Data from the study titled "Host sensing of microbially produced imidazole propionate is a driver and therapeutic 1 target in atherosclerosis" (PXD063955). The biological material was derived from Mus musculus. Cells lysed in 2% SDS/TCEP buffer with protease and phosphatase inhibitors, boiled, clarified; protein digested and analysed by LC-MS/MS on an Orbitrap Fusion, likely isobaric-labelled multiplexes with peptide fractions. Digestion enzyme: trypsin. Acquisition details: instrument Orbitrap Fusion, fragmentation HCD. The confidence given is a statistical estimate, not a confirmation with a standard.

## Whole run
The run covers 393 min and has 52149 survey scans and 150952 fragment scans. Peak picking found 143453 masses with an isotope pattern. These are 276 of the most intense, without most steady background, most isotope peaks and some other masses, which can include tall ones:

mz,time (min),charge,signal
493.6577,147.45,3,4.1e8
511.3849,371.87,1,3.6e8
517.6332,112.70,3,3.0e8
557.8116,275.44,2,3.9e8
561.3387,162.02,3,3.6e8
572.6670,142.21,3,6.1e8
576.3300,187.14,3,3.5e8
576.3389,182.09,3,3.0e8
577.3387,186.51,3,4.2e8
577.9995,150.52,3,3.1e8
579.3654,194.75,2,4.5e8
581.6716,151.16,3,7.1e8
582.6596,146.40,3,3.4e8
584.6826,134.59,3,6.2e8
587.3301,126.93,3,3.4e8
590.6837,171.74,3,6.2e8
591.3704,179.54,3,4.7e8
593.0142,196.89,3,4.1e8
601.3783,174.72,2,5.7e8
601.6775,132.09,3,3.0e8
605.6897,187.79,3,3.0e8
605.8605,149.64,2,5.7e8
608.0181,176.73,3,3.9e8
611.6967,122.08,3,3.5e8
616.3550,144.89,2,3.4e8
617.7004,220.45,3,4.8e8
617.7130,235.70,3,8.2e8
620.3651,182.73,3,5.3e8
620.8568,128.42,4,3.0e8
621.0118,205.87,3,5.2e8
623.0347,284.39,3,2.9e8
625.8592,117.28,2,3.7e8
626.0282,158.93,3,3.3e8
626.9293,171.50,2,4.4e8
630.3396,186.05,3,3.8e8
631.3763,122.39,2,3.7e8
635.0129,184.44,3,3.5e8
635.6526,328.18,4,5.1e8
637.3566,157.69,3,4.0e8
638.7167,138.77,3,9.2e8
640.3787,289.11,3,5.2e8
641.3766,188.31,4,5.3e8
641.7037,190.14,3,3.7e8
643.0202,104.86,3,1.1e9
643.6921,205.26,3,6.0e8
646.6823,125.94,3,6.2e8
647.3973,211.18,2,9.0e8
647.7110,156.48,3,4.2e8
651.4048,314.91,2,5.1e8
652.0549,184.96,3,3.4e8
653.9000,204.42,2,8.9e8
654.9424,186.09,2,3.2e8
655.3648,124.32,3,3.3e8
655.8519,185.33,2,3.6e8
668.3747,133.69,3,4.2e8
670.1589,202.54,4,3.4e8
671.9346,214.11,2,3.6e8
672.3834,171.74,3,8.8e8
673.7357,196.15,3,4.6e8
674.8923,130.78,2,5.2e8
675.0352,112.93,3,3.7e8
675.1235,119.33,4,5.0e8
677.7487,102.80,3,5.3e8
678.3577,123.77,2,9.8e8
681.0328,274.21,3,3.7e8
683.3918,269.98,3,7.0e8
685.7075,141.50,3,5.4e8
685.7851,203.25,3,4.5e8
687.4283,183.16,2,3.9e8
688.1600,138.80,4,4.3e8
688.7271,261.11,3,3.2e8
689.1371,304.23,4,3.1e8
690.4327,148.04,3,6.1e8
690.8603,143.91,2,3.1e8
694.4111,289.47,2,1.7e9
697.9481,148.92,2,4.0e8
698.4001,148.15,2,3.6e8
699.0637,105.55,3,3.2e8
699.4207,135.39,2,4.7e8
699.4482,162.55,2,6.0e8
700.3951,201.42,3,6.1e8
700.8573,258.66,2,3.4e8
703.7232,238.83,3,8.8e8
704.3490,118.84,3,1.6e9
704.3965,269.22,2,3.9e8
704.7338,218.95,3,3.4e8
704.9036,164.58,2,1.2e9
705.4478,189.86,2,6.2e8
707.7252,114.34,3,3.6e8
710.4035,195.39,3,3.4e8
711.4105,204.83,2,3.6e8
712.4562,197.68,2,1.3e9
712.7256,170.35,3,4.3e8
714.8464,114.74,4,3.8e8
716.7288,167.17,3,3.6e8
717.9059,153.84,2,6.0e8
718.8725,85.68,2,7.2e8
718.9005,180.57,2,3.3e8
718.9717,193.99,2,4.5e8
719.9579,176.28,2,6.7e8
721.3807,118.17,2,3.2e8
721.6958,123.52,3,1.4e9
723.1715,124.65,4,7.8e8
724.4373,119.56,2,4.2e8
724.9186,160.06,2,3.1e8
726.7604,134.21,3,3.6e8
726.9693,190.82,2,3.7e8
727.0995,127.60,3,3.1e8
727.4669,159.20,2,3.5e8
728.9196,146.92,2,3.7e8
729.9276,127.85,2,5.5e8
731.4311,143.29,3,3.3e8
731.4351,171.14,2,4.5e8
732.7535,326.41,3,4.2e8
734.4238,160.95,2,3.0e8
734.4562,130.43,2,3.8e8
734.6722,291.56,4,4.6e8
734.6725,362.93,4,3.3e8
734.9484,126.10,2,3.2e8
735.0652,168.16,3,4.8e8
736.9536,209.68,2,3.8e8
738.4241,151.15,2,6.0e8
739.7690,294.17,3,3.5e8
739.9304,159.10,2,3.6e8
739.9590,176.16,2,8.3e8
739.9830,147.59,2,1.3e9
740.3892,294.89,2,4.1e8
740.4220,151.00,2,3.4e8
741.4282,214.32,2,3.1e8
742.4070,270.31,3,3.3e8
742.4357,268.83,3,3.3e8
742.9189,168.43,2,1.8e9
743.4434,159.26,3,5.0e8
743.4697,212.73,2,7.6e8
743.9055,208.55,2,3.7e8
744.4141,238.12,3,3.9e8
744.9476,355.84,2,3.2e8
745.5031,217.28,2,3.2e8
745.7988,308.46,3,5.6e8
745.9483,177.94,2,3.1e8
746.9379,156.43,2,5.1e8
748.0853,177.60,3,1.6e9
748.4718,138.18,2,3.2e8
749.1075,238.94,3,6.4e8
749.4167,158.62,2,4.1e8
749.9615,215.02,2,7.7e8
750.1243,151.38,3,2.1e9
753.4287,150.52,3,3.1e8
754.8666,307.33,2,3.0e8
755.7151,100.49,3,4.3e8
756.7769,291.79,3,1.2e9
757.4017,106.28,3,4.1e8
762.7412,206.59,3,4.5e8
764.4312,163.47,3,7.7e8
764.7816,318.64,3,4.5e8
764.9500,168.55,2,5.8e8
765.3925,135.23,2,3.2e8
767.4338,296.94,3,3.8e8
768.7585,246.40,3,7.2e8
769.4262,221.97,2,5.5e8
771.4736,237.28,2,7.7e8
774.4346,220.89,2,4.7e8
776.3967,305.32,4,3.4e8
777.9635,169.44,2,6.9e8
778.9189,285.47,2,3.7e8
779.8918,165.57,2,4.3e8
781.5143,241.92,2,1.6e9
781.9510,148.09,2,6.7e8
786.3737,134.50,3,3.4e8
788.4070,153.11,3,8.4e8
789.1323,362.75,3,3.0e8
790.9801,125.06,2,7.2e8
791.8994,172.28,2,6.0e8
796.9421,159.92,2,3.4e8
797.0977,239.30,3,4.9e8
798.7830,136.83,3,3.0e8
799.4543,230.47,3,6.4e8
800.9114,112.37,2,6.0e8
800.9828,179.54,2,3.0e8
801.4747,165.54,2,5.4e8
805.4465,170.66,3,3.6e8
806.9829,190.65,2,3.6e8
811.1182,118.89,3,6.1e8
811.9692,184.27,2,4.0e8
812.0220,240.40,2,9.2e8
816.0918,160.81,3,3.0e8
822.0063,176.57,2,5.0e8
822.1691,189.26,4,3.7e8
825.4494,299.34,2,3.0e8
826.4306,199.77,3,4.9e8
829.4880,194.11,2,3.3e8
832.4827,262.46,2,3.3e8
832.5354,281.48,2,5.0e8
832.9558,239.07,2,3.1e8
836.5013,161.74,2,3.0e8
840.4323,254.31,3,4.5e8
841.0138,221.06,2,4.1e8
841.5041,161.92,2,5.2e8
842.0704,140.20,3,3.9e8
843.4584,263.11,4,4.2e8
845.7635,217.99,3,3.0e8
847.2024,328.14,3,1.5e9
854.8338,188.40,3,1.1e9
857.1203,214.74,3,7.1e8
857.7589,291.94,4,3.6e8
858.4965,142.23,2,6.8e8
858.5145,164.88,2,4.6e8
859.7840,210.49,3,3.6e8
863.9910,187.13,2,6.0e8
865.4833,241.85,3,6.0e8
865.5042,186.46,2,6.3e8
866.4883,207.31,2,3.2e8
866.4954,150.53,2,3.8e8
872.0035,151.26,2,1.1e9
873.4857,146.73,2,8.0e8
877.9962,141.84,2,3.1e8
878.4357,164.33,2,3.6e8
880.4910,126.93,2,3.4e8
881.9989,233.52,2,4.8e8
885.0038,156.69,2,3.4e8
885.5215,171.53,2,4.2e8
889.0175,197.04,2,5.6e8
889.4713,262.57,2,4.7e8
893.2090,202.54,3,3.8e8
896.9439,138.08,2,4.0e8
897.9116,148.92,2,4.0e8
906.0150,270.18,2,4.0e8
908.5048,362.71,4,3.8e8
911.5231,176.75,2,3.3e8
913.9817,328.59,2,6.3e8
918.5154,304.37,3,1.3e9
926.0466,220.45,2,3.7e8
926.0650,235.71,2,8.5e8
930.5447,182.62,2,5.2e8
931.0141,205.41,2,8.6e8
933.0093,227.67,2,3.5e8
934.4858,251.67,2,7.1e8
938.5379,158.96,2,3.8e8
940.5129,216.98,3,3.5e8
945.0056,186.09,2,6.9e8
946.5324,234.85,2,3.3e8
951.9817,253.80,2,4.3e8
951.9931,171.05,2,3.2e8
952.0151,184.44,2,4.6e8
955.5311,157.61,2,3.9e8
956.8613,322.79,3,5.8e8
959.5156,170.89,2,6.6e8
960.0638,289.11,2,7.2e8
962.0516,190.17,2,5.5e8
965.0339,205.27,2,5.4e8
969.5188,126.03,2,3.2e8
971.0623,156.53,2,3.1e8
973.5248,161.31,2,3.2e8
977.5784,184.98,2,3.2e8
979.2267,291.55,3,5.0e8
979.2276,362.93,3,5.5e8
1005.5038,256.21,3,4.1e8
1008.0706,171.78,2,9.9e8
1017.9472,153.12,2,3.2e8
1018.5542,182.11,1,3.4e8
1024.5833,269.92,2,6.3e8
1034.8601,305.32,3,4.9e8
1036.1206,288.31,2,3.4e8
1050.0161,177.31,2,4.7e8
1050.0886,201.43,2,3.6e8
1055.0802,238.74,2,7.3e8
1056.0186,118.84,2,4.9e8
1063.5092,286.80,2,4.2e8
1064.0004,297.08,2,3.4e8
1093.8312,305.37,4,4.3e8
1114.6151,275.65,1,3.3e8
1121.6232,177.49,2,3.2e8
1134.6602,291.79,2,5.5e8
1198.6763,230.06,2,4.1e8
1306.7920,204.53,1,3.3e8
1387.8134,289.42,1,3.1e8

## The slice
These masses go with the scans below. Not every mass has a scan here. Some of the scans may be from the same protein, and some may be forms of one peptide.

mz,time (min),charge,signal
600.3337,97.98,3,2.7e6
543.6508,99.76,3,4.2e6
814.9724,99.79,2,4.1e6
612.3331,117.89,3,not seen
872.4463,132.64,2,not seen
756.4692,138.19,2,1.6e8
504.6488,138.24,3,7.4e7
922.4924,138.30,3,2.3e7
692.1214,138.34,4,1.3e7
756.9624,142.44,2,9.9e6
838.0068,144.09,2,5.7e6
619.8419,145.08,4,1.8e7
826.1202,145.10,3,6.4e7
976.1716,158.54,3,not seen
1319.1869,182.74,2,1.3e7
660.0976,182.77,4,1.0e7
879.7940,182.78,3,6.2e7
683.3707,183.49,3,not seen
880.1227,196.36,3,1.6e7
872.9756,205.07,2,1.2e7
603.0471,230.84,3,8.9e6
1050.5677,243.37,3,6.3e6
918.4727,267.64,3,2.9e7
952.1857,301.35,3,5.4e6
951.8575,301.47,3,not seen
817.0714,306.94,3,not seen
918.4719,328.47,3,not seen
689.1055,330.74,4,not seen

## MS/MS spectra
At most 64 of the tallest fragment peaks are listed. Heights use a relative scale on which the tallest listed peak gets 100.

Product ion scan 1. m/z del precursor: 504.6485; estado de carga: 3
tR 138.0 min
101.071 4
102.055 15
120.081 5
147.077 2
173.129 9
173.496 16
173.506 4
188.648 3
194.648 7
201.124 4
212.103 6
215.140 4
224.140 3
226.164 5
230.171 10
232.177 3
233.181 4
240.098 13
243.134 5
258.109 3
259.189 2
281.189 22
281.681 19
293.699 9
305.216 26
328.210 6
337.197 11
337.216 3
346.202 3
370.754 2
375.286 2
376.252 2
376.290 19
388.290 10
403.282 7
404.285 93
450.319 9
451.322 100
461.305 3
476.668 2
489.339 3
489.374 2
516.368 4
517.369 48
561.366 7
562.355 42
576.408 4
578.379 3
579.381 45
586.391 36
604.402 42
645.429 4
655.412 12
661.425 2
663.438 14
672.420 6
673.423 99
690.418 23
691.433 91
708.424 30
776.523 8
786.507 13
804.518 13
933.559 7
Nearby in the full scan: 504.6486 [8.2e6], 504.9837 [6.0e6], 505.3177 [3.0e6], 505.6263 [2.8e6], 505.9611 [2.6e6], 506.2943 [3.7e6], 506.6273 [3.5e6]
Sequence: [+304.2071]-VISSIEQK[+304.2071] (confidence 90%) / [+304.2071]-VLSSIEQK[+304.2071] (confidence 10%)
Leucine and isoleucine cannot be told apart here.
Protein: 14-3-3 protein theta (Ywhaq, P68254) (or a close relative)
Fragment annotation (top candidate):
- 451.322: y1
- 673.423: b4-H2O
- 404.285: b1
- 691.433: b4
- 517.369: b2
- 579.381: y2
- 562.355: y2-NH3
- 604.402: b3
- 586.391: b3-H2O
- 708.424: y3
- 305.216: cleaved tag
- 690.418: y3-H2O
- 281.681: y2-NH3²⁺
- 376.290: a1
- 102.055: immonium E
- 663.438: a4
- 240.098: int(EQ-H2O)
- 786.507: b5-H2O
- 804.518: b5
- 173.129: int(IS-CO)
- 776.523: a5
- 933.559: b6
- 561.366: y2-H2O
- 226.164: y1²⁺
- 243.134: int(IE)
- 101.071: immonium Q
- 201.124: int(IS)
- 576.408: a3
- 215.140: int(IE-CO)
- 346.202: y3-NH3²⁺
- 258.109: int(EQ)
- 489.374: a2

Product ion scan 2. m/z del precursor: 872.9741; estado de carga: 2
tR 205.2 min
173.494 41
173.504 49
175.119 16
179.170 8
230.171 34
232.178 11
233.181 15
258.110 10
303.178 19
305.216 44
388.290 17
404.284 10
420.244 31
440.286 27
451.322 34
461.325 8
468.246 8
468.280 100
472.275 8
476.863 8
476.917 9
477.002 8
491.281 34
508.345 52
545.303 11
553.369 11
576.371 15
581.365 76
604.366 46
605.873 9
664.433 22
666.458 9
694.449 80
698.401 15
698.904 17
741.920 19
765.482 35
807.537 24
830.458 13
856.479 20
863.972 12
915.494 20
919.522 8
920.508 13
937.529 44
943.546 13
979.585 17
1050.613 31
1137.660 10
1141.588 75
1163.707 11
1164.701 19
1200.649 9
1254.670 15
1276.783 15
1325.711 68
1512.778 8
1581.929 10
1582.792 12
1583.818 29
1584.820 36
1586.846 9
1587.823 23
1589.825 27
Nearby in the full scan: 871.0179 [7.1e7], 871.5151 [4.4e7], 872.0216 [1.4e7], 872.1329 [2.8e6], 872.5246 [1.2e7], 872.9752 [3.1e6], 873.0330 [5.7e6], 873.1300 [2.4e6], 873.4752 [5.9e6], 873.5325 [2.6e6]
Sequence: [+304.2071]-DALPELQELEAGR (confidence 99%)
Protein: Ribosome biogenesis protein SLX9 homolog (Slx9, P58468)
Fragment annotation:
- 1141.588: y10
- 1325.711: y12
- 604.366: b3
- 305.216: cleaved tag
- 491.281: b2
- 420.244: b1
- 915.494: y8
- 303.178: y3
- 175.119: y1
- 576.371: a3
- 1254.670: y11
- 943.546: b6
- 830.458: b5
- 863.972: parent-H2O²⁺
- 545.303: y5
- 258.110: int(EAG)
- 1200.649: b8
- 468.246: int(PELQ)

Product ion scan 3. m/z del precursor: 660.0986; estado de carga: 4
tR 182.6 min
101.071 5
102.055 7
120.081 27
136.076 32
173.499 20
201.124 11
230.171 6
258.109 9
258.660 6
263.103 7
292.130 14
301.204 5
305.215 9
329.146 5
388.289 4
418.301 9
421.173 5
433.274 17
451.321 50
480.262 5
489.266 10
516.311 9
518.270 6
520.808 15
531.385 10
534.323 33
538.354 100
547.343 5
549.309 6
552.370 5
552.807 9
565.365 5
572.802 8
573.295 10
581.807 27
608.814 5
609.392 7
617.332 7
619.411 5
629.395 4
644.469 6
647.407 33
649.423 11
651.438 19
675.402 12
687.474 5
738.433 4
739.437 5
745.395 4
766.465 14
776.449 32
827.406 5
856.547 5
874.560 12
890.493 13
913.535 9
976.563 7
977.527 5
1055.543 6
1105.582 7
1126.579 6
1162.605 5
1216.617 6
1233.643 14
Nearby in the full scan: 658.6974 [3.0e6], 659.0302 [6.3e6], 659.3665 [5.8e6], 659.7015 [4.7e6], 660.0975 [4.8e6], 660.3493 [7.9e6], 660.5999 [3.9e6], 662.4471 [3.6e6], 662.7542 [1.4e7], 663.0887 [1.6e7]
Sequence: [+304.2071]-QTIENSQGAYQEAFDISK[+304.2071] (confidence 99%)
Protein: 14-3-3 protein theta (Ywhaq, P68254)
Fragment annotation:
- 538.354: y2
- 451.321: y1
- 647.407: b3
- 534.323: b2
- 136.076: immonium Y
- 776.449: b4
- 120.081: immonium F
- 651.438: y3
- 433.274: b1
- 766.465: y4
- 292.130: int(YQ)
- 1233.643: b9
- 890.493: b5
- 201.124: int(IS)
- 258.109: int(QE)
- 913.535: y5
- 516.311: b2-H2O
- 305.215: cleaved tag
- 102.055: immonium E
- 263.103: int(FD)
- 1105.582: b7
- 1216.617: b9-NH3
- 977.527: b6
- 329.146: int(QEA)
- 1162.605: b8
- 101.071: immonium Q
- 619.411: a3
- 421.173: int(YQE)
- 629.395: b3-H2O

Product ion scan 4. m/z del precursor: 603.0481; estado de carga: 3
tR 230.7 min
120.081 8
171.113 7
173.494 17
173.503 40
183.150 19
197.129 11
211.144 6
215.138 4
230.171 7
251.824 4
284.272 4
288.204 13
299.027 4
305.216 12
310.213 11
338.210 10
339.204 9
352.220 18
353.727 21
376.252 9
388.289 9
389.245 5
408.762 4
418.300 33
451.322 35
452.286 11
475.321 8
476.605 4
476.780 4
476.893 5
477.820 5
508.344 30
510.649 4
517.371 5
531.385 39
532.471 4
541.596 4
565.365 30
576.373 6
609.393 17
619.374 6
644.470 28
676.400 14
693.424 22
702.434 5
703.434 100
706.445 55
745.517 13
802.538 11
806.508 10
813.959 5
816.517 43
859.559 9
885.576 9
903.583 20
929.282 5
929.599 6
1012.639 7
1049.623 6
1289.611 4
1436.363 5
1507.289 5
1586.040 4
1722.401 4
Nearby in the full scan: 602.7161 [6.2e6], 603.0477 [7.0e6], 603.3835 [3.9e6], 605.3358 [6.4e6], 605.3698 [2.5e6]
Sequence: [+304.2071]-AVEVLLTAPTGK[+304.2071] (confidence 99%)
Protein: DNA helicase B (Helb, Q6NVF4)
Fragment annotation:
- 703.434: b4
- 706.445: y4
- 816.517: b5
- 451.322: y1
- 508.344: y2
- 353.727: y4²⁺
- 609.393: y3
- 305.216: cleaved tag
- 376.252: b1
- 475.321: b2
- 1012.639: b7-H2O
- 929.599: b6
- 576.373: a3
- 389.245: y5²⁺
Another precursor seems to contribute: [+304.2071]-ILLTGTPLQNK[+304.2071]/3 at m/z 602.72, with b2 531.385, y2 565.365, b3 644.470, y3 693.424, b4 745.517, b5 802.538, y4 806.508, b6 903.583

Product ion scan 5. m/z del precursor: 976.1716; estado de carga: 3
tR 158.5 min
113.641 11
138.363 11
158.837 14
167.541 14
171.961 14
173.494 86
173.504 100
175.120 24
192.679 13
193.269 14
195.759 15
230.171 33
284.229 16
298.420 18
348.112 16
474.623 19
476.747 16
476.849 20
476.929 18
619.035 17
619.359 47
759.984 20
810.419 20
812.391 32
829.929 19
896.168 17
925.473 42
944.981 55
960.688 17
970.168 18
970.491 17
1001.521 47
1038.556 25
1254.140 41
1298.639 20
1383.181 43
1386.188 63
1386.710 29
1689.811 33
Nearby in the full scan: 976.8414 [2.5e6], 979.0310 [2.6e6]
Sequence: [+304.2071]-DGVNK[+304.2071]DYEETELISTTANYR (confidence 90%)
Protein: Protein Red (Ik, Q9Z1M8)
Fragment annotation:
- 944.981: b11²⁺
- 619.359: b6²⁺
- 1001.521: b12²⁺
- 925.473: y8
- 1254.140: y19²⁺
- 1689.811: y14
- 812.391: y7
- 1038.556: y9
- 175.120: y1
- 829.929: b9²⁺
- 970.168: parent-H2O³⁺
- 970.491: parent-NH3³⁺

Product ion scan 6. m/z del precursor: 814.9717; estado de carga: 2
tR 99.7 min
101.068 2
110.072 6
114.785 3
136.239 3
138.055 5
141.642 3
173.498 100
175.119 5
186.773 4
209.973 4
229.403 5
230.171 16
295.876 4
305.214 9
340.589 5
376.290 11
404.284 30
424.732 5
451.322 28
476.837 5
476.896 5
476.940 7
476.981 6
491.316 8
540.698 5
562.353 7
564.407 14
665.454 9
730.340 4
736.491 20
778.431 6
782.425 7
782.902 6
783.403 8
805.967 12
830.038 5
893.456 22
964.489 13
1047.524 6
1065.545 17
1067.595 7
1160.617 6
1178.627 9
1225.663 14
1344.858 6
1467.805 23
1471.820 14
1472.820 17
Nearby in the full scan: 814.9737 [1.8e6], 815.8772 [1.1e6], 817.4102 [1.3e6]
Sequence: [+304.2071]-VSASEDATIK[+304.2071] (confidence 99%)
Protein: Platelet-activating factor acetylhydrolase IB subunit beta (Pafah1b1, P63005)
Fragment annotation:
- 404.284: b1
- 451.322: y1
- 893.456: b6
- 736.491: y4
- 1065.545: b8
- 564.407: y2
- 1225.663: y9
- 964.489: b7
- 805.967: parent-H2O²⁺
- 376.290: a1
- 305.214: cleaved tag
- 1178.627: b9
- 665.454: y3
- 491.316: b2
- 562.353: b3
- 1067.595: y7
- 1160.617: b9-H2O
- 778.431: b5
- 1047.524: b8-H2O

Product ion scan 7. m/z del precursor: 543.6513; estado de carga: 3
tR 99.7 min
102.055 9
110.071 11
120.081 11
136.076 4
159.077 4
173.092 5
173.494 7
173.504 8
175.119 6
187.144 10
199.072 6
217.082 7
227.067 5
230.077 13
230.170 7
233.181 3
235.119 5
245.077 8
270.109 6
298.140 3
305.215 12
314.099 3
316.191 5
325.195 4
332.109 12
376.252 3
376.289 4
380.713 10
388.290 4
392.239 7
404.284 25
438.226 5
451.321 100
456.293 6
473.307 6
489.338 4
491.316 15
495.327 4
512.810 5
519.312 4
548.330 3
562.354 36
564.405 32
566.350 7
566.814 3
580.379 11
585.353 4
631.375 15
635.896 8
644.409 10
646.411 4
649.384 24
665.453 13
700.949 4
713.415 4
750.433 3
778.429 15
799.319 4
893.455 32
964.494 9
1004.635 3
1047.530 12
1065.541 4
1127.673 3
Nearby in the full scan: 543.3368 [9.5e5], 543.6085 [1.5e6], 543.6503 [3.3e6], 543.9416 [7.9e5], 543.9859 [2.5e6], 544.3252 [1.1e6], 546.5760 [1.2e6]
The same neutral mass as scan 6, in a different charge state and at about the same time. The peaks in common include that scan's b3, b5, b6, b7, b8, y1, y2 and y3.
Sequence: [+304.2071]-VSASEDATIK[+304.2071] (confidence 99%)
Protein: Platelet-activating factor acetylhydrolase IB subunit beta (Pafah1b1, P63005)
Fragment annotation:
- 451.321: y1
- 562.354: b3
- 564.405: y2
- 893.455: b6
- 404.284: b1
- 649.384: b4
- 491.316: b2
- 631.375: b4-H2O
- 778.429: b5
- 665.453: y3
- 305.215: cleaved tag
- 1047.530: b8-H2O
- 332.109: int(SED)
- 964.494: b7
- 102.055: immonium E
- 245.077: int(ED)
- 217.082: int(SE)
- 473.307: b2-H2O
- 199.072: int(SE-H2O)
- 227.067: int(ED-H2O)
- 173.092: int(AT)
- 159.077: int(SA)
- 376.289: a1
- 1065.541: b8
- 750.433: a5
- 314.099: int(SED-H2O)

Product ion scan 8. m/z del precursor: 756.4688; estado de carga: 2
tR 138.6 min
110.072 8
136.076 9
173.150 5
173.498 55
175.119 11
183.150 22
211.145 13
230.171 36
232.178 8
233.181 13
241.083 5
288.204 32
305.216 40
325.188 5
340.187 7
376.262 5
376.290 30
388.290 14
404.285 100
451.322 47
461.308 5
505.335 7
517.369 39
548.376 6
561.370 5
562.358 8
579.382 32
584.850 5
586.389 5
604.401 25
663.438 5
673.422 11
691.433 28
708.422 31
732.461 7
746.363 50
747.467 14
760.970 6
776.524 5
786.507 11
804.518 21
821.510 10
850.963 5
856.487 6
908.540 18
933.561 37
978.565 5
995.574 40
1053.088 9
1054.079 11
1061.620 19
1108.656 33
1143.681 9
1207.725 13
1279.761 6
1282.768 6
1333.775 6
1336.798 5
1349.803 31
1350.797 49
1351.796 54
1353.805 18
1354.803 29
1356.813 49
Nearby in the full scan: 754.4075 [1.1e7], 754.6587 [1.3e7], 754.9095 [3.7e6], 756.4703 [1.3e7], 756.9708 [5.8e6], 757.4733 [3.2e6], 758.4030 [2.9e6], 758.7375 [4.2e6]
Same neutral mass as scan 1, at another charge. The peaks in common include that scan's b2, b3, b4, b5, b6, y1, y2 and y3.
Sequence: [+304.2071]-VISSIEQK[+304.2071] (confidence 90%) / [+304.2071]-VLSSIEQK[+304.2071] (confidence 10%)
Leucine and isoleucine cannot be told apart here.
Protein: 14-3-3 protein theta (Ywhaq, P68254) (or a close relative)
Fragment annotation (top candidate):
- 404.285: b1
- 451.322: y1
- 305.216: cleaved tag
- 995.574: y6
- 517.369: b2
- 933.561: b6
- 1108.656: y7
- 579.382: y2
- 708.422: y3
- 376.290: a1
- 691.433: b4
- 604.401: b3
- 804.518: b5
- 1061.620: b7
- 908.540: y5
- 747.467: parent-H2O²⁺
- 786.507: b5-H2O
- 673.422: b4-H2O
- 821.510: y4
- 562.358: y2-NH3
- 586.389: b3-H2O
- 776.524: a5
- 663.438: a4
- 561.370: y2-H2O

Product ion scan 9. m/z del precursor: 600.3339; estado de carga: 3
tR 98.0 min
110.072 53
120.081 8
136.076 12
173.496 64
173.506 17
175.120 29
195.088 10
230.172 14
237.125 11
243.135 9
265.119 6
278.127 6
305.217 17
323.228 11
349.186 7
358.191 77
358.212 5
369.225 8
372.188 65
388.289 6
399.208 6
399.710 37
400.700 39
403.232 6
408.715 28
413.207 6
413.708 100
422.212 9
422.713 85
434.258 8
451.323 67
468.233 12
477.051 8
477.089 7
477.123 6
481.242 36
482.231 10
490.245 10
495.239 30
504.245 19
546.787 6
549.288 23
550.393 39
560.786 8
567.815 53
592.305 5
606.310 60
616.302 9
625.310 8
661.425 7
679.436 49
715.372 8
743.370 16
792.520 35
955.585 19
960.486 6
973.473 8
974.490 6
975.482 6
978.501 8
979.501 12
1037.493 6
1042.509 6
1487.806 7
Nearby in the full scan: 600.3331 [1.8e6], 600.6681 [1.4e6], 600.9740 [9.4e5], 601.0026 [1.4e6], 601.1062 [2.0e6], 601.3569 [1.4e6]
Sequence: [+304.2071]-EDGHTYIEVK[+304.2071] (confidence 99%)
Protein: DNA helicase B (Helb, Q6NVF4)
Fragment annotation:
- 413.708: b5-H2O²⁺
- 422.713: b5²⁺
- 451.323: y1
- 372.188: b4²⁺
- 606.310: b3
- 110.072: immonium H
- 679.436: y3
- 550.393: y2
- 792.520: y4
- 495.239: b6-H2O²⁺
- 549.288: b2
- 504.245: b6²⁺
- 955.585: y5
- 305.217: cleaved tag
- 743.370: b4
- 136.076: immonium Y
- 237.125: int(TY-CO)
- 195.088: int(GH)
- 243.135: int(IE)
- 616.302: b8-H2O²⁺
- 715.372: a4
- 560.786: b7²⁺
- 625.310: b8²⁺
- 434.258: b1
- 661.425: y3-H2O
- 265.119: int(TY)

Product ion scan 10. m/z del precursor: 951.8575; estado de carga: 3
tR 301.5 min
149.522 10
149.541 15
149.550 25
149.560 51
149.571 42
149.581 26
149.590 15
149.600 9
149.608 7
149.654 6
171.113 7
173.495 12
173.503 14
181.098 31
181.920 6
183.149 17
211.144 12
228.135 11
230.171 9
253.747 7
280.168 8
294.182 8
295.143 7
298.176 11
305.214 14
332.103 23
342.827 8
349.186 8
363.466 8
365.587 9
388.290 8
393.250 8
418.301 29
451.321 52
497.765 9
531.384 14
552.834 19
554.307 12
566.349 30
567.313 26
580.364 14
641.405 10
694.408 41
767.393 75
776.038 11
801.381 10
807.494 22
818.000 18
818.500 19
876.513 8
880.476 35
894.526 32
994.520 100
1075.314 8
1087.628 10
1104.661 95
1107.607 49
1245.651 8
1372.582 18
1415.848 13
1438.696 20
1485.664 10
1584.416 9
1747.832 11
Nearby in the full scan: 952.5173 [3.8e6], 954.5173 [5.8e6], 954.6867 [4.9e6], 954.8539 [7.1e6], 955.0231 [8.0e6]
Sequence: [+304.2071]-FDAELNIC[+57.0215]GNPTLPLSIQDK[+304.2071] (confidence 90%)
Protein: DNA helicase B (Helb, Q6NVF4)
Fragment annotation:
- 994.520: b6
- 1104.661: y7
- 767.393: b4
- 451.321: y1
- 1107.607: b7
- 694.408: y3
- 880.476: b5
- 894.526: y5
- 566.349: y2
- 567.313: b2
- 332.103: int(C[+57.0215]GN)
- 807.494: y4
- 1438.696: b10
- 552.834: y7²⁺
- 183.149: int(LP-CO)
- 305.214: cleaved tag
- 1415.848: y10
- 211.144: int(LP)
- 298.176: int(PLS)
- 228.135: int(LN)
- 1087.628: y7-NH3
- 876.513: y5-H2O
- 280.168: int(PLS-H2O)

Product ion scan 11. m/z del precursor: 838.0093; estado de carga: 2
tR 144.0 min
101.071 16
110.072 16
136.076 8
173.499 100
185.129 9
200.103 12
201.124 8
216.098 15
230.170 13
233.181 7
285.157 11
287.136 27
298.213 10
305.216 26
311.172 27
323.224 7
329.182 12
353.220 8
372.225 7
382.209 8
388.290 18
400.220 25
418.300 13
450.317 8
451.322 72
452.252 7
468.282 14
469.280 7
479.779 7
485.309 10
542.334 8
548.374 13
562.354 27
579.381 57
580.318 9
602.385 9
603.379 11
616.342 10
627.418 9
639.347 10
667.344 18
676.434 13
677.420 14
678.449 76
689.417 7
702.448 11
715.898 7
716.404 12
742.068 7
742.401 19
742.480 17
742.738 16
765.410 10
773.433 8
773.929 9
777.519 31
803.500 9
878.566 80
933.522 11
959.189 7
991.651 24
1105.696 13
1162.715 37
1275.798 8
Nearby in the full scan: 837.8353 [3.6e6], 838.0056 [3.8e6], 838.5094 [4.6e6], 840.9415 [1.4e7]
Sequence: LSQALGNITVVQK[+304.2071] (confidence 99%)
Protein: ATP-dependent (S)-NAD(P)H-hydrate dehydratase (Naxd, Q9CZ42)
Fragment annotation:
- 878.566: y5
- 678.449: y3
- 451.322: y1
- 579.381: y2
- 1162.715: y8
- 777.519: y4
- 562.354: y2-NH3
- 287.136: int(SQA)
- 311.172: b3-H2O
- 305.216: cleaved tag
- 400.220: b4
- 991.651: y6
- 667.344: b7-NH3
- 101.071: immonium Q
- 216.098: int(SQ)
- 1105.696: y7
- 200.103: int(QA)
- 329.182: b3
- 285.157: int(LGN)
- 185.129: int(AL)
- 1275.798: y9
- 382.209: b4-H2O
- 201.124: b2
- 372.225: a4

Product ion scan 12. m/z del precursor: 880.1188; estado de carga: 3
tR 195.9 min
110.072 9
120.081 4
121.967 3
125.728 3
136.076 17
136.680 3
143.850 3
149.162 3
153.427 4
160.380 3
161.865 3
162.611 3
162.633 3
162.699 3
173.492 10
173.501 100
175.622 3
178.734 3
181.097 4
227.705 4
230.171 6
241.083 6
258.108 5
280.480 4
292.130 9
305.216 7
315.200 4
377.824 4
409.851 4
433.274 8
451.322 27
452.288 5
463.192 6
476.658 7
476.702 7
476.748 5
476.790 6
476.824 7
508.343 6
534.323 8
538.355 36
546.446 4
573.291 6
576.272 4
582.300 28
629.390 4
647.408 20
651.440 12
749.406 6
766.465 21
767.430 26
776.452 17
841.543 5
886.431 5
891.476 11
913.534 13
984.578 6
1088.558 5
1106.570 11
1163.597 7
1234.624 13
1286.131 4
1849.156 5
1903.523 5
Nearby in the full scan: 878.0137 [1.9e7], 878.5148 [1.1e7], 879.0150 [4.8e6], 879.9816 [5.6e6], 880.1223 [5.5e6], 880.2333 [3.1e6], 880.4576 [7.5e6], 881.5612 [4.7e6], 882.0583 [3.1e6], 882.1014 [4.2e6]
Compared with scan 3, the neutral mass is about 0.97 Da heavier. The peaks in common include that scan's b2, b3, b4, y1, y2, y3, y4 and y5. Moved by the same mass: scan 3's b5 to 891.476, b7 to 1106.570, b8 to 1163.597, b9 to 1234.624.
Sequence: [+304.2071]-QTIEN[+0.9840]SQGAYQEAFDISK[+304.2071] (confidence 95%)
Protein: 14-3-3 protein theta (Ywhaq, P68254)
Fragment annotation:
- 538.355: y2
- 451.322: y1
- 766.465: y4
- 647.408: b3
- 136.076: immonium Y
- 776.452: b4
- 1234.624: b9
- 913.534: y5
- 651.440: y3
- 1106.570: b7
- 891.476: b5
- 292.130: int(GAY)
- 433.274: b1
- 534.323: b2
- 1163.597: b8
- 305.216: cleaved tag
- 984.578: y6
- 1088.558: b7-H2O
- 120.081: immonium F

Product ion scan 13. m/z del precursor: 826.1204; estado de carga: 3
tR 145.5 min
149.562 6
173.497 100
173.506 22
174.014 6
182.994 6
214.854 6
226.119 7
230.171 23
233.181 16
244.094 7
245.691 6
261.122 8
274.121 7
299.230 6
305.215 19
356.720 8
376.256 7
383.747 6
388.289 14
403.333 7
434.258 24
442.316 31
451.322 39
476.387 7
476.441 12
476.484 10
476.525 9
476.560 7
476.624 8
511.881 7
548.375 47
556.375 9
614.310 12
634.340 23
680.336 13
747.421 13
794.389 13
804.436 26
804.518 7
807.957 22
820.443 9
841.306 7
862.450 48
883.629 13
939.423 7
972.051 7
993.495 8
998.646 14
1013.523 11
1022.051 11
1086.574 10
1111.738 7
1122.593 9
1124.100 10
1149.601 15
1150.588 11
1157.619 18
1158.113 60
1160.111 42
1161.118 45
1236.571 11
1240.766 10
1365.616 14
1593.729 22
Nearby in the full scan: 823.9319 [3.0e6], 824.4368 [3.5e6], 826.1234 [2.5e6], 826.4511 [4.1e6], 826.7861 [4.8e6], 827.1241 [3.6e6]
Sequence: [+304.2071]-EAELDMNEELDK[+304.2071]K[+304.2071] (confidence 99%)
Protein: Platelet-activating factor acetylhydrolase IB subunit beta (Pafah1b1, P63005)
Fragment annotation:
- 862.450: b5
- 451.322: y1
- 442.316: y2²⁺
- 434.258: b1
- 634.340: b3
- 1593.729: b11
- 807.957: y8²⁺
- 305.215: cleaved tag
- 998.646: y3
- 1365.616: b9
- 747.421: b4
- 883.629: y2
- 1013.523: b12²⁺
- 1236.571: b8
- 1022.051: y12²⁺
- 1240.766: y5
- 556.375: y4²⁺
- 820.443: parent-NH3³⁺
- 993.495: b6
- 1111.738: y4

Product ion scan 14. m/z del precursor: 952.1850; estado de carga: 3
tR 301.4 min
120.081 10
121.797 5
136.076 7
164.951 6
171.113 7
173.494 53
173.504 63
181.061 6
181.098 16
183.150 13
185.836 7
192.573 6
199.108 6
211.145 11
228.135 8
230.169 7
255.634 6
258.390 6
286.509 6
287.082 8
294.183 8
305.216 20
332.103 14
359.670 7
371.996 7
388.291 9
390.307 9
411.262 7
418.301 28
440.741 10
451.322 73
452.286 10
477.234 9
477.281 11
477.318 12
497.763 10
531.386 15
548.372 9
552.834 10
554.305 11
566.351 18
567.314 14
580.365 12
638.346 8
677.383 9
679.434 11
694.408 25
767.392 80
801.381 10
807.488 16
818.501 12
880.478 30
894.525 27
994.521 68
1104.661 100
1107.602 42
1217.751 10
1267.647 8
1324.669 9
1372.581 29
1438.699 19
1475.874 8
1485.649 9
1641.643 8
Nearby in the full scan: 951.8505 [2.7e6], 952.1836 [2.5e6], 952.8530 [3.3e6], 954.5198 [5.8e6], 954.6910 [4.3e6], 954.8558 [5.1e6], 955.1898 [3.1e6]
Sequence: [+304.2071]-FDAELNIC[+57.0215]GNPTLPLSIQDK[+304.2071] at M+1 (confidence 99%)
Protein: DNA helicase B (Helb, Q6NVF4)
Fragment annotation:
- 1104.661: y7
- 767.392: b4
- 451.322: y1
- 994.521: b6
- 1107.602: b7
- 880.478: b5
- 894.525: y5
- 694.408: y3
- 305.216: cleaved tag
- 1438.699: b10
- 566.351: y2
- 181.098: int(PT-H2O)
- 807.488: y4
- 567.314: b2
- 332.103: int(C[+57.0215]GN)
- 183.150: int(LP-CO)
- 211.145: int(LP)
- 1217.751: y8
- 120.081: immonium F
- 452.286: b1
- 552.834: y7²⁺
- 1324.669: b9
- 677.383: y3-NH3
- 638.346: b3
- 228.135: int(LN)
- 1267.647: b8
- 411.262: int(LPLS)
- 171.113: int(PT-CO)
- 199.108: int(PT)

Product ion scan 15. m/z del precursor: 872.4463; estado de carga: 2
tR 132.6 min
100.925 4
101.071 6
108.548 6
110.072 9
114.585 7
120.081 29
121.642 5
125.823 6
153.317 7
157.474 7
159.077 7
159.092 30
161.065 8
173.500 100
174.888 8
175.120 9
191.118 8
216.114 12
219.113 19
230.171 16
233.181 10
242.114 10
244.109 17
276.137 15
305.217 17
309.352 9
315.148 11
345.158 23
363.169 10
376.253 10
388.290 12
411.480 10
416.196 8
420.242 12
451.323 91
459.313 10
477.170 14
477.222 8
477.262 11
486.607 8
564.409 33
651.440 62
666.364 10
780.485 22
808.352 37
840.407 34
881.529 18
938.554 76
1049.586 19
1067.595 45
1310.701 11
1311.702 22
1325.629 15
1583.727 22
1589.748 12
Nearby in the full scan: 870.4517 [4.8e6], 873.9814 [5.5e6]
Sequence: FAGSAGWEGTESLK[+304.2071] (confidence 99%)
Protein: Protein Red (Ik, Q9Z1M8)
Fragment annotation:
- 451.323: y1
- 938.554: y6
- 651.440: y3
- 1067.595: y7
- 564.409: y2
- 159.092: immonium W
- 120.081: immonium F
- 345.158: b4-H2O
- 780.485: y4
- 1049.586: y7-H2O
- 219.113: b2
- 881.529: y5
- 244.109: int(GW)
- 305.217: cleaved tag
- 276.137: b3
- 216.114: int(GW-CO)
- 315.148: int(AGW)
- 1310.701: y9
- 363.169: b4
- 416.196: b5-H2O
- 191.118: a2
- 159.077: int(SA)

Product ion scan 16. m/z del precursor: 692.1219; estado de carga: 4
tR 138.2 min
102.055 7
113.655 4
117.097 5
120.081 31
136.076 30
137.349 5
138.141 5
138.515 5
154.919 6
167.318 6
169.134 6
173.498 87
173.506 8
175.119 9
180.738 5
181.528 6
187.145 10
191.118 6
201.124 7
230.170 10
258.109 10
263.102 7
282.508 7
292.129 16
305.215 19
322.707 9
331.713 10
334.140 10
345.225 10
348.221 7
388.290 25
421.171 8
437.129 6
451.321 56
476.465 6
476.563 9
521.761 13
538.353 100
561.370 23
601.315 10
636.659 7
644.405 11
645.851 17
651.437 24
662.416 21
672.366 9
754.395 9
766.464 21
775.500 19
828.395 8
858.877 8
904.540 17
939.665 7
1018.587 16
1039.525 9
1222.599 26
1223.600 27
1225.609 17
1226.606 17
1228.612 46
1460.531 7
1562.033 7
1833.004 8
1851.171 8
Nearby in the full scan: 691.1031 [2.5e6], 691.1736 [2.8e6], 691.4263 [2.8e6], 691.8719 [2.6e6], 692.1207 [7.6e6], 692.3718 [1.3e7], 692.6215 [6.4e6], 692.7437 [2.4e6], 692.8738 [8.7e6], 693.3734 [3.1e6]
Relative to scan 3, this peptide measures about 128.09 Da heavier. The peaks in common include that scan's y1, y2, y3 and y4. Moved by the same mass: scan 3's b1 to 561.370 (b2 here), b2 to 662.416 (b3 here), b3 to 775.500 (b4 here), b4 to 904.540 (b5 here), b5 to 1018.587 (b6 here).
Sequence: K[+304.2071]QTIENSQGAYQEAFDISK[+304.2071] (confidence 98%)
Protein: 14-3-3 protein theta (Ywhaq, P68254)
Fragment annotation:
- 538.353: y2
- 451.321: y1
- 120.081: immonium F
- 136.076: immonium Y
- 651.437: y3
- 561.370: b2
- 662.416: b3
- 766.464: y4
- 305.215: cleaved tag
- 775.500: b4
- 904.540: b5
- 645.851: b9²⁺
- 1018.587: b6
- 292.129: int(YQ)
- 644.405: b3-H2O
- 331.713: b3²⁺
- 334.140: int(AFD)
- 258.109: int(QE)
- 322.707: b3-H2O²⁺
- 754.395: b11-NH3²⁺
- 672.366: b10-H2O²⁺
- 421.171: int(YQE)
- 263.102: int(FD)
- 201.124: int(IS)
- 102.055: immonium E

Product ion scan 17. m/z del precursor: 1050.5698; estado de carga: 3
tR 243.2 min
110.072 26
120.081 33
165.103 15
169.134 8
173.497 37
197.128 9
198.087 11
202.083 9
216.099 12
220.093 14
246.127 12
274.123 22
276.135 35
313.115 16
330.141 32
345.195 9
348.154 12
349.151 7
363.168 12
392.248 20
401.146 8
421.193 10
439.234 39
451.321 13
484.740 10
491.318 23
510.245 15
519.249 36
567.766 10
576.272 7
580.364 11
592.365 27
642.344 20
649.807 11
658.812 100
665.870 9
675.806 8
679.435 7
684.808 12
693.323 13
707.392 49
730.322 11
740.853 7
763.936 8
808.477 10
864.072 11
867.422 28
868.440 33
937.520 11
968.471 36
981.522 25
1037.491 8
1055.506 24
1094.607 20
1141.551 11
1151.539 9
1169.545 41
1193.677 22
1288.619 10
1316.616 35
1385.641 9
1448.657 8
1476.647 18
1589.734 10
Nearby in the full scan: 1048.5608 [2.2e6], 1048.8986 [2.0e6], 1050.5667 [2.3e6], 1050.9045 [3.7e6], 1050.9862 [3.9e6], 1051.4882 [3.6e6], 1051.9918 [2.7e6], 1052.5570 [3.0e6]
Sequence: [+304.2071]-SYSPELIVHPVLDSSNAVEEVEK[+304.2071] (confidence 99%)
Protein: ATP-dependent (S)-NAD(P)H-hydrate dehydratase (Naxd, Q9CZ42)
Fragment annotation:
- 868.440: b5
- 110.072: immonium H
- 981.522: b6
- 1193.677: b8
- 1094.607: b7
- 642.344: b3
- 392.248: b1
- 451.321: y1
- 580.364: y2
- 937.520: y5
- 808.477: y4
- 665.870: b9²⁺
- 763.936: b11²⁺
- 679.435: y3

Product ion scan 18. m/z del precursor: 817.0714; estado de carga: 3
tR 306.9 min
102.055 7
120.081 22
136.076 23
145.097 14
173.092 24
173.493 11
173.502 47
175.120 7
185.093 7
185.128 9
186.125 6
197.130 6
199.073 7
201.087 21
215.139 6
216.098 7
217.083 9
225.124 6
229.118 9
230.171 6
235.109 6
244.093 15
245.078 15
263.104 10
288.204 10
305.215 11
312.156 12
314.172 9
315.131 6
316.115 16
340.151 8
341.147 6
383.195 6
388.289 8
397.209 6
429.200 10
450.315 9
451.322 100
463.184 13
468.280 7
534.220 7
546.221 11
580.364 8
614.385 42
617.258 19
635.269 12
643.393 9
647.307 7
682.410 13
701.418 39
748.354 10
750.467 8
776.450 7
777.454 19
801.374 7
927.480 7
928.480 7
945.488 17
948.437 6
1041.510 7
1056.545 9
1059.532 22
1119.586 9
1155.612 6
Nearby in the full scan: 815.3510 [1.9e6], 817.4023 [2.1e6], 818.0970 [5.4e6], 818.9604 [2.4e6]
Sequence: TAFDEAIAELDTLNEDSYK[+304.2071] (confidence 99%)
Protein: 14-3-3 protein theta (Ywhaq, P68254)
Fragment annotation:
- 451.322: y1
- 614.385: y2
- 701.418: y3
- 173.092: b2
- 136.076: immonium Y
- 1059.532: y6
- 120.081: immonium F
- 201.087: int(EA)
- 617.258: b6-H2O
- 945.488: y5
- 316.115: int(DEA)
- 245.078: int(DE)
- 244.093: int(NE)
- 145.097: a2
- 463.184: int(AFDE)
- 635.269: b6
- 546.221: b5-H2O
- 305.215: cleaved tag
- 748.354: b7
- 263.104: int(FD)
- 429.200: int(DEAI)
- 229.118: int(LD)
- 217.083: int(DT)
- 185.128: int(AI)
- 314.172: int(EAI)
- 801.374: b8-H2O
- 928.480: y5-H2O 13C
- 102.055: immonium E
- 927.480: y5-H2O
- 216.098: int(NE-CO)
- 199.073: int(DT-H2O)
- 215.139: int(TL)
- 235.109: int(FD-CO)
- 197.130: int(TL-H2O)
- 948.437: b9

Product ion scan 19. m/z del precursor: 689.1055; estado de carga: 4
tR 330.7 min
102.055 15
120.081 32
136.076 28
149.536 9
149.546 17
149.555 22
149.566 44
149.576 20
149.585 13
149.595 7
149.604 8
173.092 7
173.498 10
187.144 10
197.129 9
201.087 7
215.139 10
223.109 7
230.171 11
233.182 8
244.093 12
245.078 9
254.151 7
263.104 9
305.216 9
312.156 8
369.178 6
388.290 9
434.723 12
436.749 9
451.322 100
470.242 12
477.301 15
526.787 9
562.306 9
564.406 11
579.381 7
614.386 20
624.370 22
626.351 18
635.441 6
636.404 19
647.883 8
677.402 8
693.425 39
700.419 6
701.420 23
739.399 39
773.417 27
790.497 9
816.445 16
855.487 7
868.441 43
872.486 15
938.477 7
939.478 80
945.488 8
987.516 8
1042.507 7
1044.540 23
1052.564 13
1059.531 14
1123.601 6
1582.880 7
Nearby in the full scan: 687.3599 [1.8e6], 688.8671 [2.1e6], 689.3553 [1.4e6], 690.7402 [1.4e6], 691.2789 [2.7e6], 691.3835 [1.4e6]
Compared with scan 18, this peptide measures about 304.20 Da heavier. Recurring here: that scan's y1, y2, y3, y5 and y6. Shifted by that mass: that scan's b2 to 477.301, b6 to 939.478, b7 to 1052.564.
Sequence: [+304.2071]-TAFDEAIAELDTLNEDSYK[+304.2071] (confidence 99%)
Protein: 14-3-3 protein theta (Ywhaq, P68254)
Fragment annotation:
- 451.322: y1
- 939.478: b6
- 868.441: b5
- 739.399: b4
- 120.081: immonium F
- 136.076: immonium Y
- 701.420: y3
- 624.370: b3
- 614.386: y2
- 816.445: y4
- 477.301: b2
- 102.055: immonium E
- 1059.531: y6
- 1052.564: b7
- 244.093: int(NE)
- 215.139: int(TL)
- 187.144: int(TL-CO)
- 245.078: int(DE)
- 305.216: cleaved tag
- 263.104: int(FD)
- 197.129: int(TL-H2O)
- 945.488: y5
- 1042.507: y6-NH3
- 201.087: int(EA)
- 173.092: int(EA-CO)
- 1123.601: b8

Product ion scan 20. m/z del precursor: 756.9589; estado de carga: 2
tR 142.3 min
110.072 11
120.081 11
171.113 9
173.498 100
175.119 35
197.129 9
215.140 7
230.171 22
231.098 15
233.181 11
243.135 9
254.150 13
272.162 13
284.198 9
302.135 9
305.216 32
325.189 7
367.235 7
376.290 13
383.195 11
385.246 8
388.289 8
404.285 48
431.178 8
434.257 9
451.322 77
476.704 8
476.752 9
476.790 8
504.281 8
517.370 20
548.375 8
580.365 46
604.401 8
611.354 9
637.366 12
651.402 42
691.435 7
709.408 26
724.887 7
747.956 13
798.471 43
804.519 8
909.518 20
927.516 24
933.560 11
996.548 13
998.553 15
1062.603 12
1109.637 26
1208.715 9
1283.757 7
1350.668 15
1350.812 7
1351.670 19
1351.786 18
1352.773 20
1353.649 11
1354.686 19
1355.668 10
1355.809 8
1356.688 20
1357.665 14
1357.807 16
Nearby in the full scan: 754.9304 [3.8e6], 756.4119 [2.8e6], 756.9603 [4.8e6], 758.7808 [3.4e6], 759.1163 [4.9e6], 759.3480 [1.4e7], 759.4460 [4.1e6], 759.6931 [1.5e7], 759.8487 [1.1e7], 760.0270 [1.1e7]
Against scan 1, the neutral mass is about 0.98 Da heavier. The peaks in common include that scan's b1, b2, b3, b4, b5, b6 and y1. Shifted by that mass: that scan's y2 to 580.365, y3 to 709.408.
Sequence: [+304.2071]-VISSIEQ[+0.9840]K[+304.2071] (confidence 85%) / [+304.2071]-VLSSIEQ[+0.9840]K[+304.2071] (confidence 10%)
Leucine and isoleucine cannot be told apart here.
Protein: 14-3-3 protein theta (Ywhaq, P68254) (or a close relative)
Fragment annotation (top candidate):
- 451.322: y1
- 404.285: b1
- 580.365: y2
- 305.216: cleaved tag
- 1109.637: y7
- 709.408: y3
- 909.518: y5
- 517.370: b2
- 376.290: a1
- 747.956: parent-H2O²⁺
- 1062.603: b7
- 933.560: b6
- 804.519: b5
- 604.401: b3
- 691.435: b4

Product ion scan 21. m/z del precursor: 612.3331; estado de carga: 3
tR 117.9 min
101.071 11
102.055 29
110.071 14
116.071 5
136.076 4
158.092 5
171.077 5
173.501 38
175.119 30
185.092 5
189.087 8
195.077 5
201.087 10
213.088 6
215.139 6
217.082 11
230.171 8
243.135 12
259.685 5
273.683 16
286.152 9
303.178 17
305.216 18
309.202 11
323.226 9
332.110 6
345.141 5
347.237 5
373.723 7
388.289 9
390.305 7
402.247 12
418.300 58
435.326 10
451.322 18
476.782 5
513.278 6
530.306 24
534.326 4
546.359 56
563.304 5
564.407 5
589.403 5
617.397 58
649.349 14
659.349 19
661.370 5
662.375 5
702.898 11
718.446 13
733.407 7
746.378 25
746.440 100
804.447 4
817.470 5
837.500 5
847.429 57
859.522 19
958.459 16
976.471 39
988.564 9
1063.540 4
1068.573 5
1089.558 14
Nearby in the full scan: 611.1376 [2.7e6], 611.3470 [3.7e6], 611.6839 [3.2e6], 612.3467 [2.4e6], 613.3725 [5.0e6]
Sequence: [+304.2071]-LQAELETSEQVQR (confidence 99%)
Protein: Rab GTPase-binding effector protein 2 (Rabep2, Q91WG2)
Fragment annotation:
- 746.440: b4
- 617.397: b3
- 418.300: b1
- 847.429: y7
- 546.359: b2
- 976.471: y8
- 175.119: y1
- 102.055: immonium E
- 746.378: y6
- 530.306: y4
- 659.349: y5
- 859.522: b5
- 305.216: cleaved tag
- 303.178: y2
- 958.459: y8-H2O
- 1089.558: y9
- 718.446: a4
- 402.247: y3
- 243.135: int(EL)
- 217.082: int(SE)
- 101.071: immonium Q
- 201.087: int(AE)
- 286.152: y2-NH3
- 988.564: b6
- 189.087: int(TS)
- 390.305: a1
- 215.139: int(EL-CO)
- 513.278: y4-NH3
- 171.077: int(TS-H2O)
- 345.141: int(SEQ)
- 158.092: y1-NH3
- 589.403: a3

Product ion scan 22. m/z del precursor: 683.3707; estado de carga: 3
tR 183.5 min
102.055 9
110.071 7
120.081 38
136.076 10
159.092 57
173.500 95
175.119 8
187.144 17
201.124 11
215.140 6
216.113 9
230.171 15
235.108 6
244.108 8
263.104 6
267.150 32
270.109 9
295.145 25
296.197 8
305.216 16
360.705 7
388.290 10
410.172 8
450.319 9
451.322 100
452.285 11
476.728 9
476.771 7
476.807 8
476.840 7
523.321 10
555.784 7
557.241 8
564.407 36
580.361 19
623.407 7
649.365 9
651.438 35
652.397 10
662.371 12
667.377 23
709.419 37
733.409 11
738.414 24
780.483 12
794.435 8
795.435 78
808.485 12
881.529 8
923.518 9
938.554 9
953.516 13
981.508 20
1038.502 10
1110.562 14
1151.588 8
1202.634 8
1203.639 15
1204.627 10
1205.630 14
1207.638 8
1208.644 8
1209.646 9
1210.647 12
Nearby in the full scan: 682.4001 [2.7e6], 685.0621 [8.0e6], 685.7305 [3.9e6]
Against scan 15, the neutral mass is about 304.21 Da heavier. The peaks in common include that scan's y1, y2, y3, y4, y5 and y6. Shifted by that mass: that scan's b2 to 523.321, b4 to 667.377.
Sequence: [+304.2071]-FAGSAGWEGTESLK[+304.2071] (confidence 99%)
Protein: Protein Red (Ik, Q9Z1M8)
Fragment annotation:
- 451.322: y1
- 795.435: b6
- 159.092: immonium W
- 120.081: immonium F
- 564.407: y2
- 651.438: y3
- 738.414: b5
- 667.377: b4
- 981.508: b7
- 305.216: cleaved tag
- 1110.562: b8
- 953.516: a7
- 780.483: y4
- 201.124: int(SL)
- 452.285: b1
- 523.321: b2
- 649.365: b4-H2O
- 216.113: int(GW-CO)
- 938.554: y6
- 102.055: immonium E
- 244.108: int(GW)
- 881.529: y5

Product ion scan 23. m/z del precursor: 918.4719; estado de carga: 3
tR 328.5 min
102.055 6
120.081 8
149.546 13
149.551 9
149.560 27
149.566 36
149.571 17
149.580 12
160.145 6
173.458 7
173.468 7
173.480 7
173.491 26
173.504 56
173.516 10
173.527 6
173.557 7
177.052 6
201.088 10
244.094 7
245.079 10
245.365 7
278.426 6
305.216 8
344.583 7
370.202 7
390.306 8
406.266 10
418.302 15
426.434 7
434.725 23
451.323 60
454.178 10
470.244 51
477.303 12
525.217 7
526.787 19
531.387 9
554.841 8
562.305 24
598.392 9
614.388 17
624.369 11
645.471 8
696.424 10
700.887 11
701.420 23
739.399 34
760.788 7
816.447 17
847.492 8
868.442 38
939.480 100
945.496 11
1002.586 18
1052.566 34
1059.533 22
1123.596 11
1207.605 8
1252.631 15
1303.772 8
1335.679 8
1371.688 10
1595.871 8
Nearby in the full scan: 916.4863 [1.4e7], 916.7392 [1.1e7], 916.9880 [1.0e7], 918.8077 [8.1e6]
Same neutral mass as scan 19, in a different charge state, but 2 min earlier. Shared peaks include that scan's b7, b8, y1, y2, y3, y4, y5 and y6.
Sequence: [+304.2071]-TAFDEAIAELDTLNEDSYK[+304.2071] (confidence 99%)
Protein: 14-3-3 protein theta (Ywhaq, P68254)
Fragment annotation:
- 939.480: b6
- 451.323: y1
- 868.442: b5
- 739.399: b4
- 1052.566: b7
- 701.420: y3
- 1059.533: y6
- 816.447: y4
- 614.388: y2
- 477.303: b2
- 945.496: y5
- 1123.596: b8
- 624.369: b3
- 201.088: int(EA)
- 245.079: int(DE)
- 406.266: b1
- 120.081: immonium F
- 305.216: cleaved tag
- 244.094: int(NE)
- 102.055: immonium E

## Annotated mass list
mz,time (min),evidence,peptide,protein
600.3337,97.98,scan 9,[+304.2071]-EDGHTYIEVK[+304.2071],Helb
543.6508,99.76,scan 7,[+304.2071]-VSASEDATIK[+304.2071],Pafah1b1
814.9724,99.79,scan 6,[+304.2071]-VSASEDATIK[+304.2071],Pafah1b1
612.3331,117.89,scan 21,[+304.2071]-LQAELETSEQVQR,Rabep2
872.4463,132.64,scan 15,FAGSAGWEGTESLK[+304.2071],Ik
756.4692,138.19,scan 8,[+304.2071]-VISSIEQK[+304.2071],Ywhaq (or a close relative)
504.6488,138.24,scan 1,[+304.2071]-VISSIEQK[+304.2071],Ywhaq (or a close relative)
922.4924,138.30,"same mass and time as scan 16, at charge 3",K[+304.2071]QTIENSQGAYQEAFDISK[+304.2071],Ywhaq
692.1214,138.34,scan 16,K[+304.2071]QTIENSQGAYQEAFDISK[+304.2071],Ywhaq
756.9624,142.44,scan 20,[+304.2071]-VISSIEQ[+0.9840]K[+304.2071],Ywhaq (or a close relative)
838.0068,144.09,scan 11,LSQALGNITVVQK[+304.2071],Naxd
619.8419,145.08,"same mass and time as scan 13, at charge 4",[+304.2071]-EAELDMNEELDK[+304.2071]K[+304.2071],Pafah1b1
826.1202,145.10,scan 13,[+304.2071]-EAELDMNEELDK[+304.2071]K[+304.2071],Pafah1b1
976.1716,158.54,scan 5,[+304.2071]-DGVNK[+304.2071]DYEETELISTTANYR,Ik
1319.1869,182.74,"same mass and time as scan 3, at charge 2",[+304.2071]-QTIENSQGAYQEAFDISK[+304.2071],Ywhaq
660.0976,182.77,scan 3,[+304.2071]-QTIENSQGAYQEAFDISK[+304.2071],Ywhaq
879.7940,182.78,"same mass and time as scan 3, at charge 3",[+304.2071]-QTIENSQGAYQEAFDISK[+304.2071],Ywhaq
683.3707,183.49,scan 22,[+304.2071]-FAGSAGWEGTESLK[+304.2071],Ik
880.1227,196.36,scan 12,[+304.2071]-QTIEN[+0.9840]SQGAYQEAFDISK[+304.2071],Ywhaq
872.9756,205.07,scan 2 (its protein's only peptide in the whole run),[+304.2071]-DALPELQELEAGR,Slx9 (rests on one peptide)
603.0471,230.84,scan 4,[+304.2071]-AVEVLLTAPTGK[+304.2071],Helb
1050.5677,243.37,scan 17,[+304.2071]-SYSPELIVHPVLDSSNAVEEVEK[+304.2071],Naxd
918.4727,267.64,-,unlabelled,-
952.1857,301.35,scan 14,[+304.2071]-FDAELNIC[+57.0215]GNPTLPLSIQDK[+304.2071] at M+1,Helb
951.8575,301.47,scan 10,[+304.2071]-FDAELNIC[+57.0215]GNPTLPLSIQDK[+304.2071],Helb
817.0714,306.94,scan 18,TAFDEAIAELDTLNEDSYK[+304.2071],Ywhaq
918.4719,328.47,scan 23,[+304.2071]-TAFDEAIAELDTLNEDSYK[+304.2071],Ywhaq
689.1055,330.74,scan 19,[+304.2071]-TAFDEAIAELDTLNEDSYK[+304.2071],Ywhaq

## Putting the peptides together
- Scans 1, 3, 8, 12, 16, 18, 19, 20 and 23: 4 peptides of 14-3-3 protein theta (Ywhaq, P68254). These scans cover residues 61-68, 139-157 and 194-212 of its 245 residues. 1 of the peptides could also come from a close relative.
- Scans 4, 9, 10 and 14: 3 peptides of DNA helicase B (Helb, Q6NVF4). These scans cover residues 296-305, 512-523 and 656-675 of its 1074 residues.
- Scans 5, 15 and 22: 2 peptides of Protein Red (Ik, Q9Z1M8). These scans cover residues 108-127 and 414-427 of its 557 residues.
- Scans 6, 7 and 13: 2 peptides of Platelet-activating factor acetylhydrolase IB subunit beta (Pafah1b1, P63005). These scans cover residues 34-46 and 124-133 of its 410 residues.
- Scans 11 and 17: 2 peptides of ATP-dependent (S)-NAD(P)H-hydrate dehydratase (Naxd, Q9CZ42). These scans cover residues 114-136 and 230-242 of its 343 residues.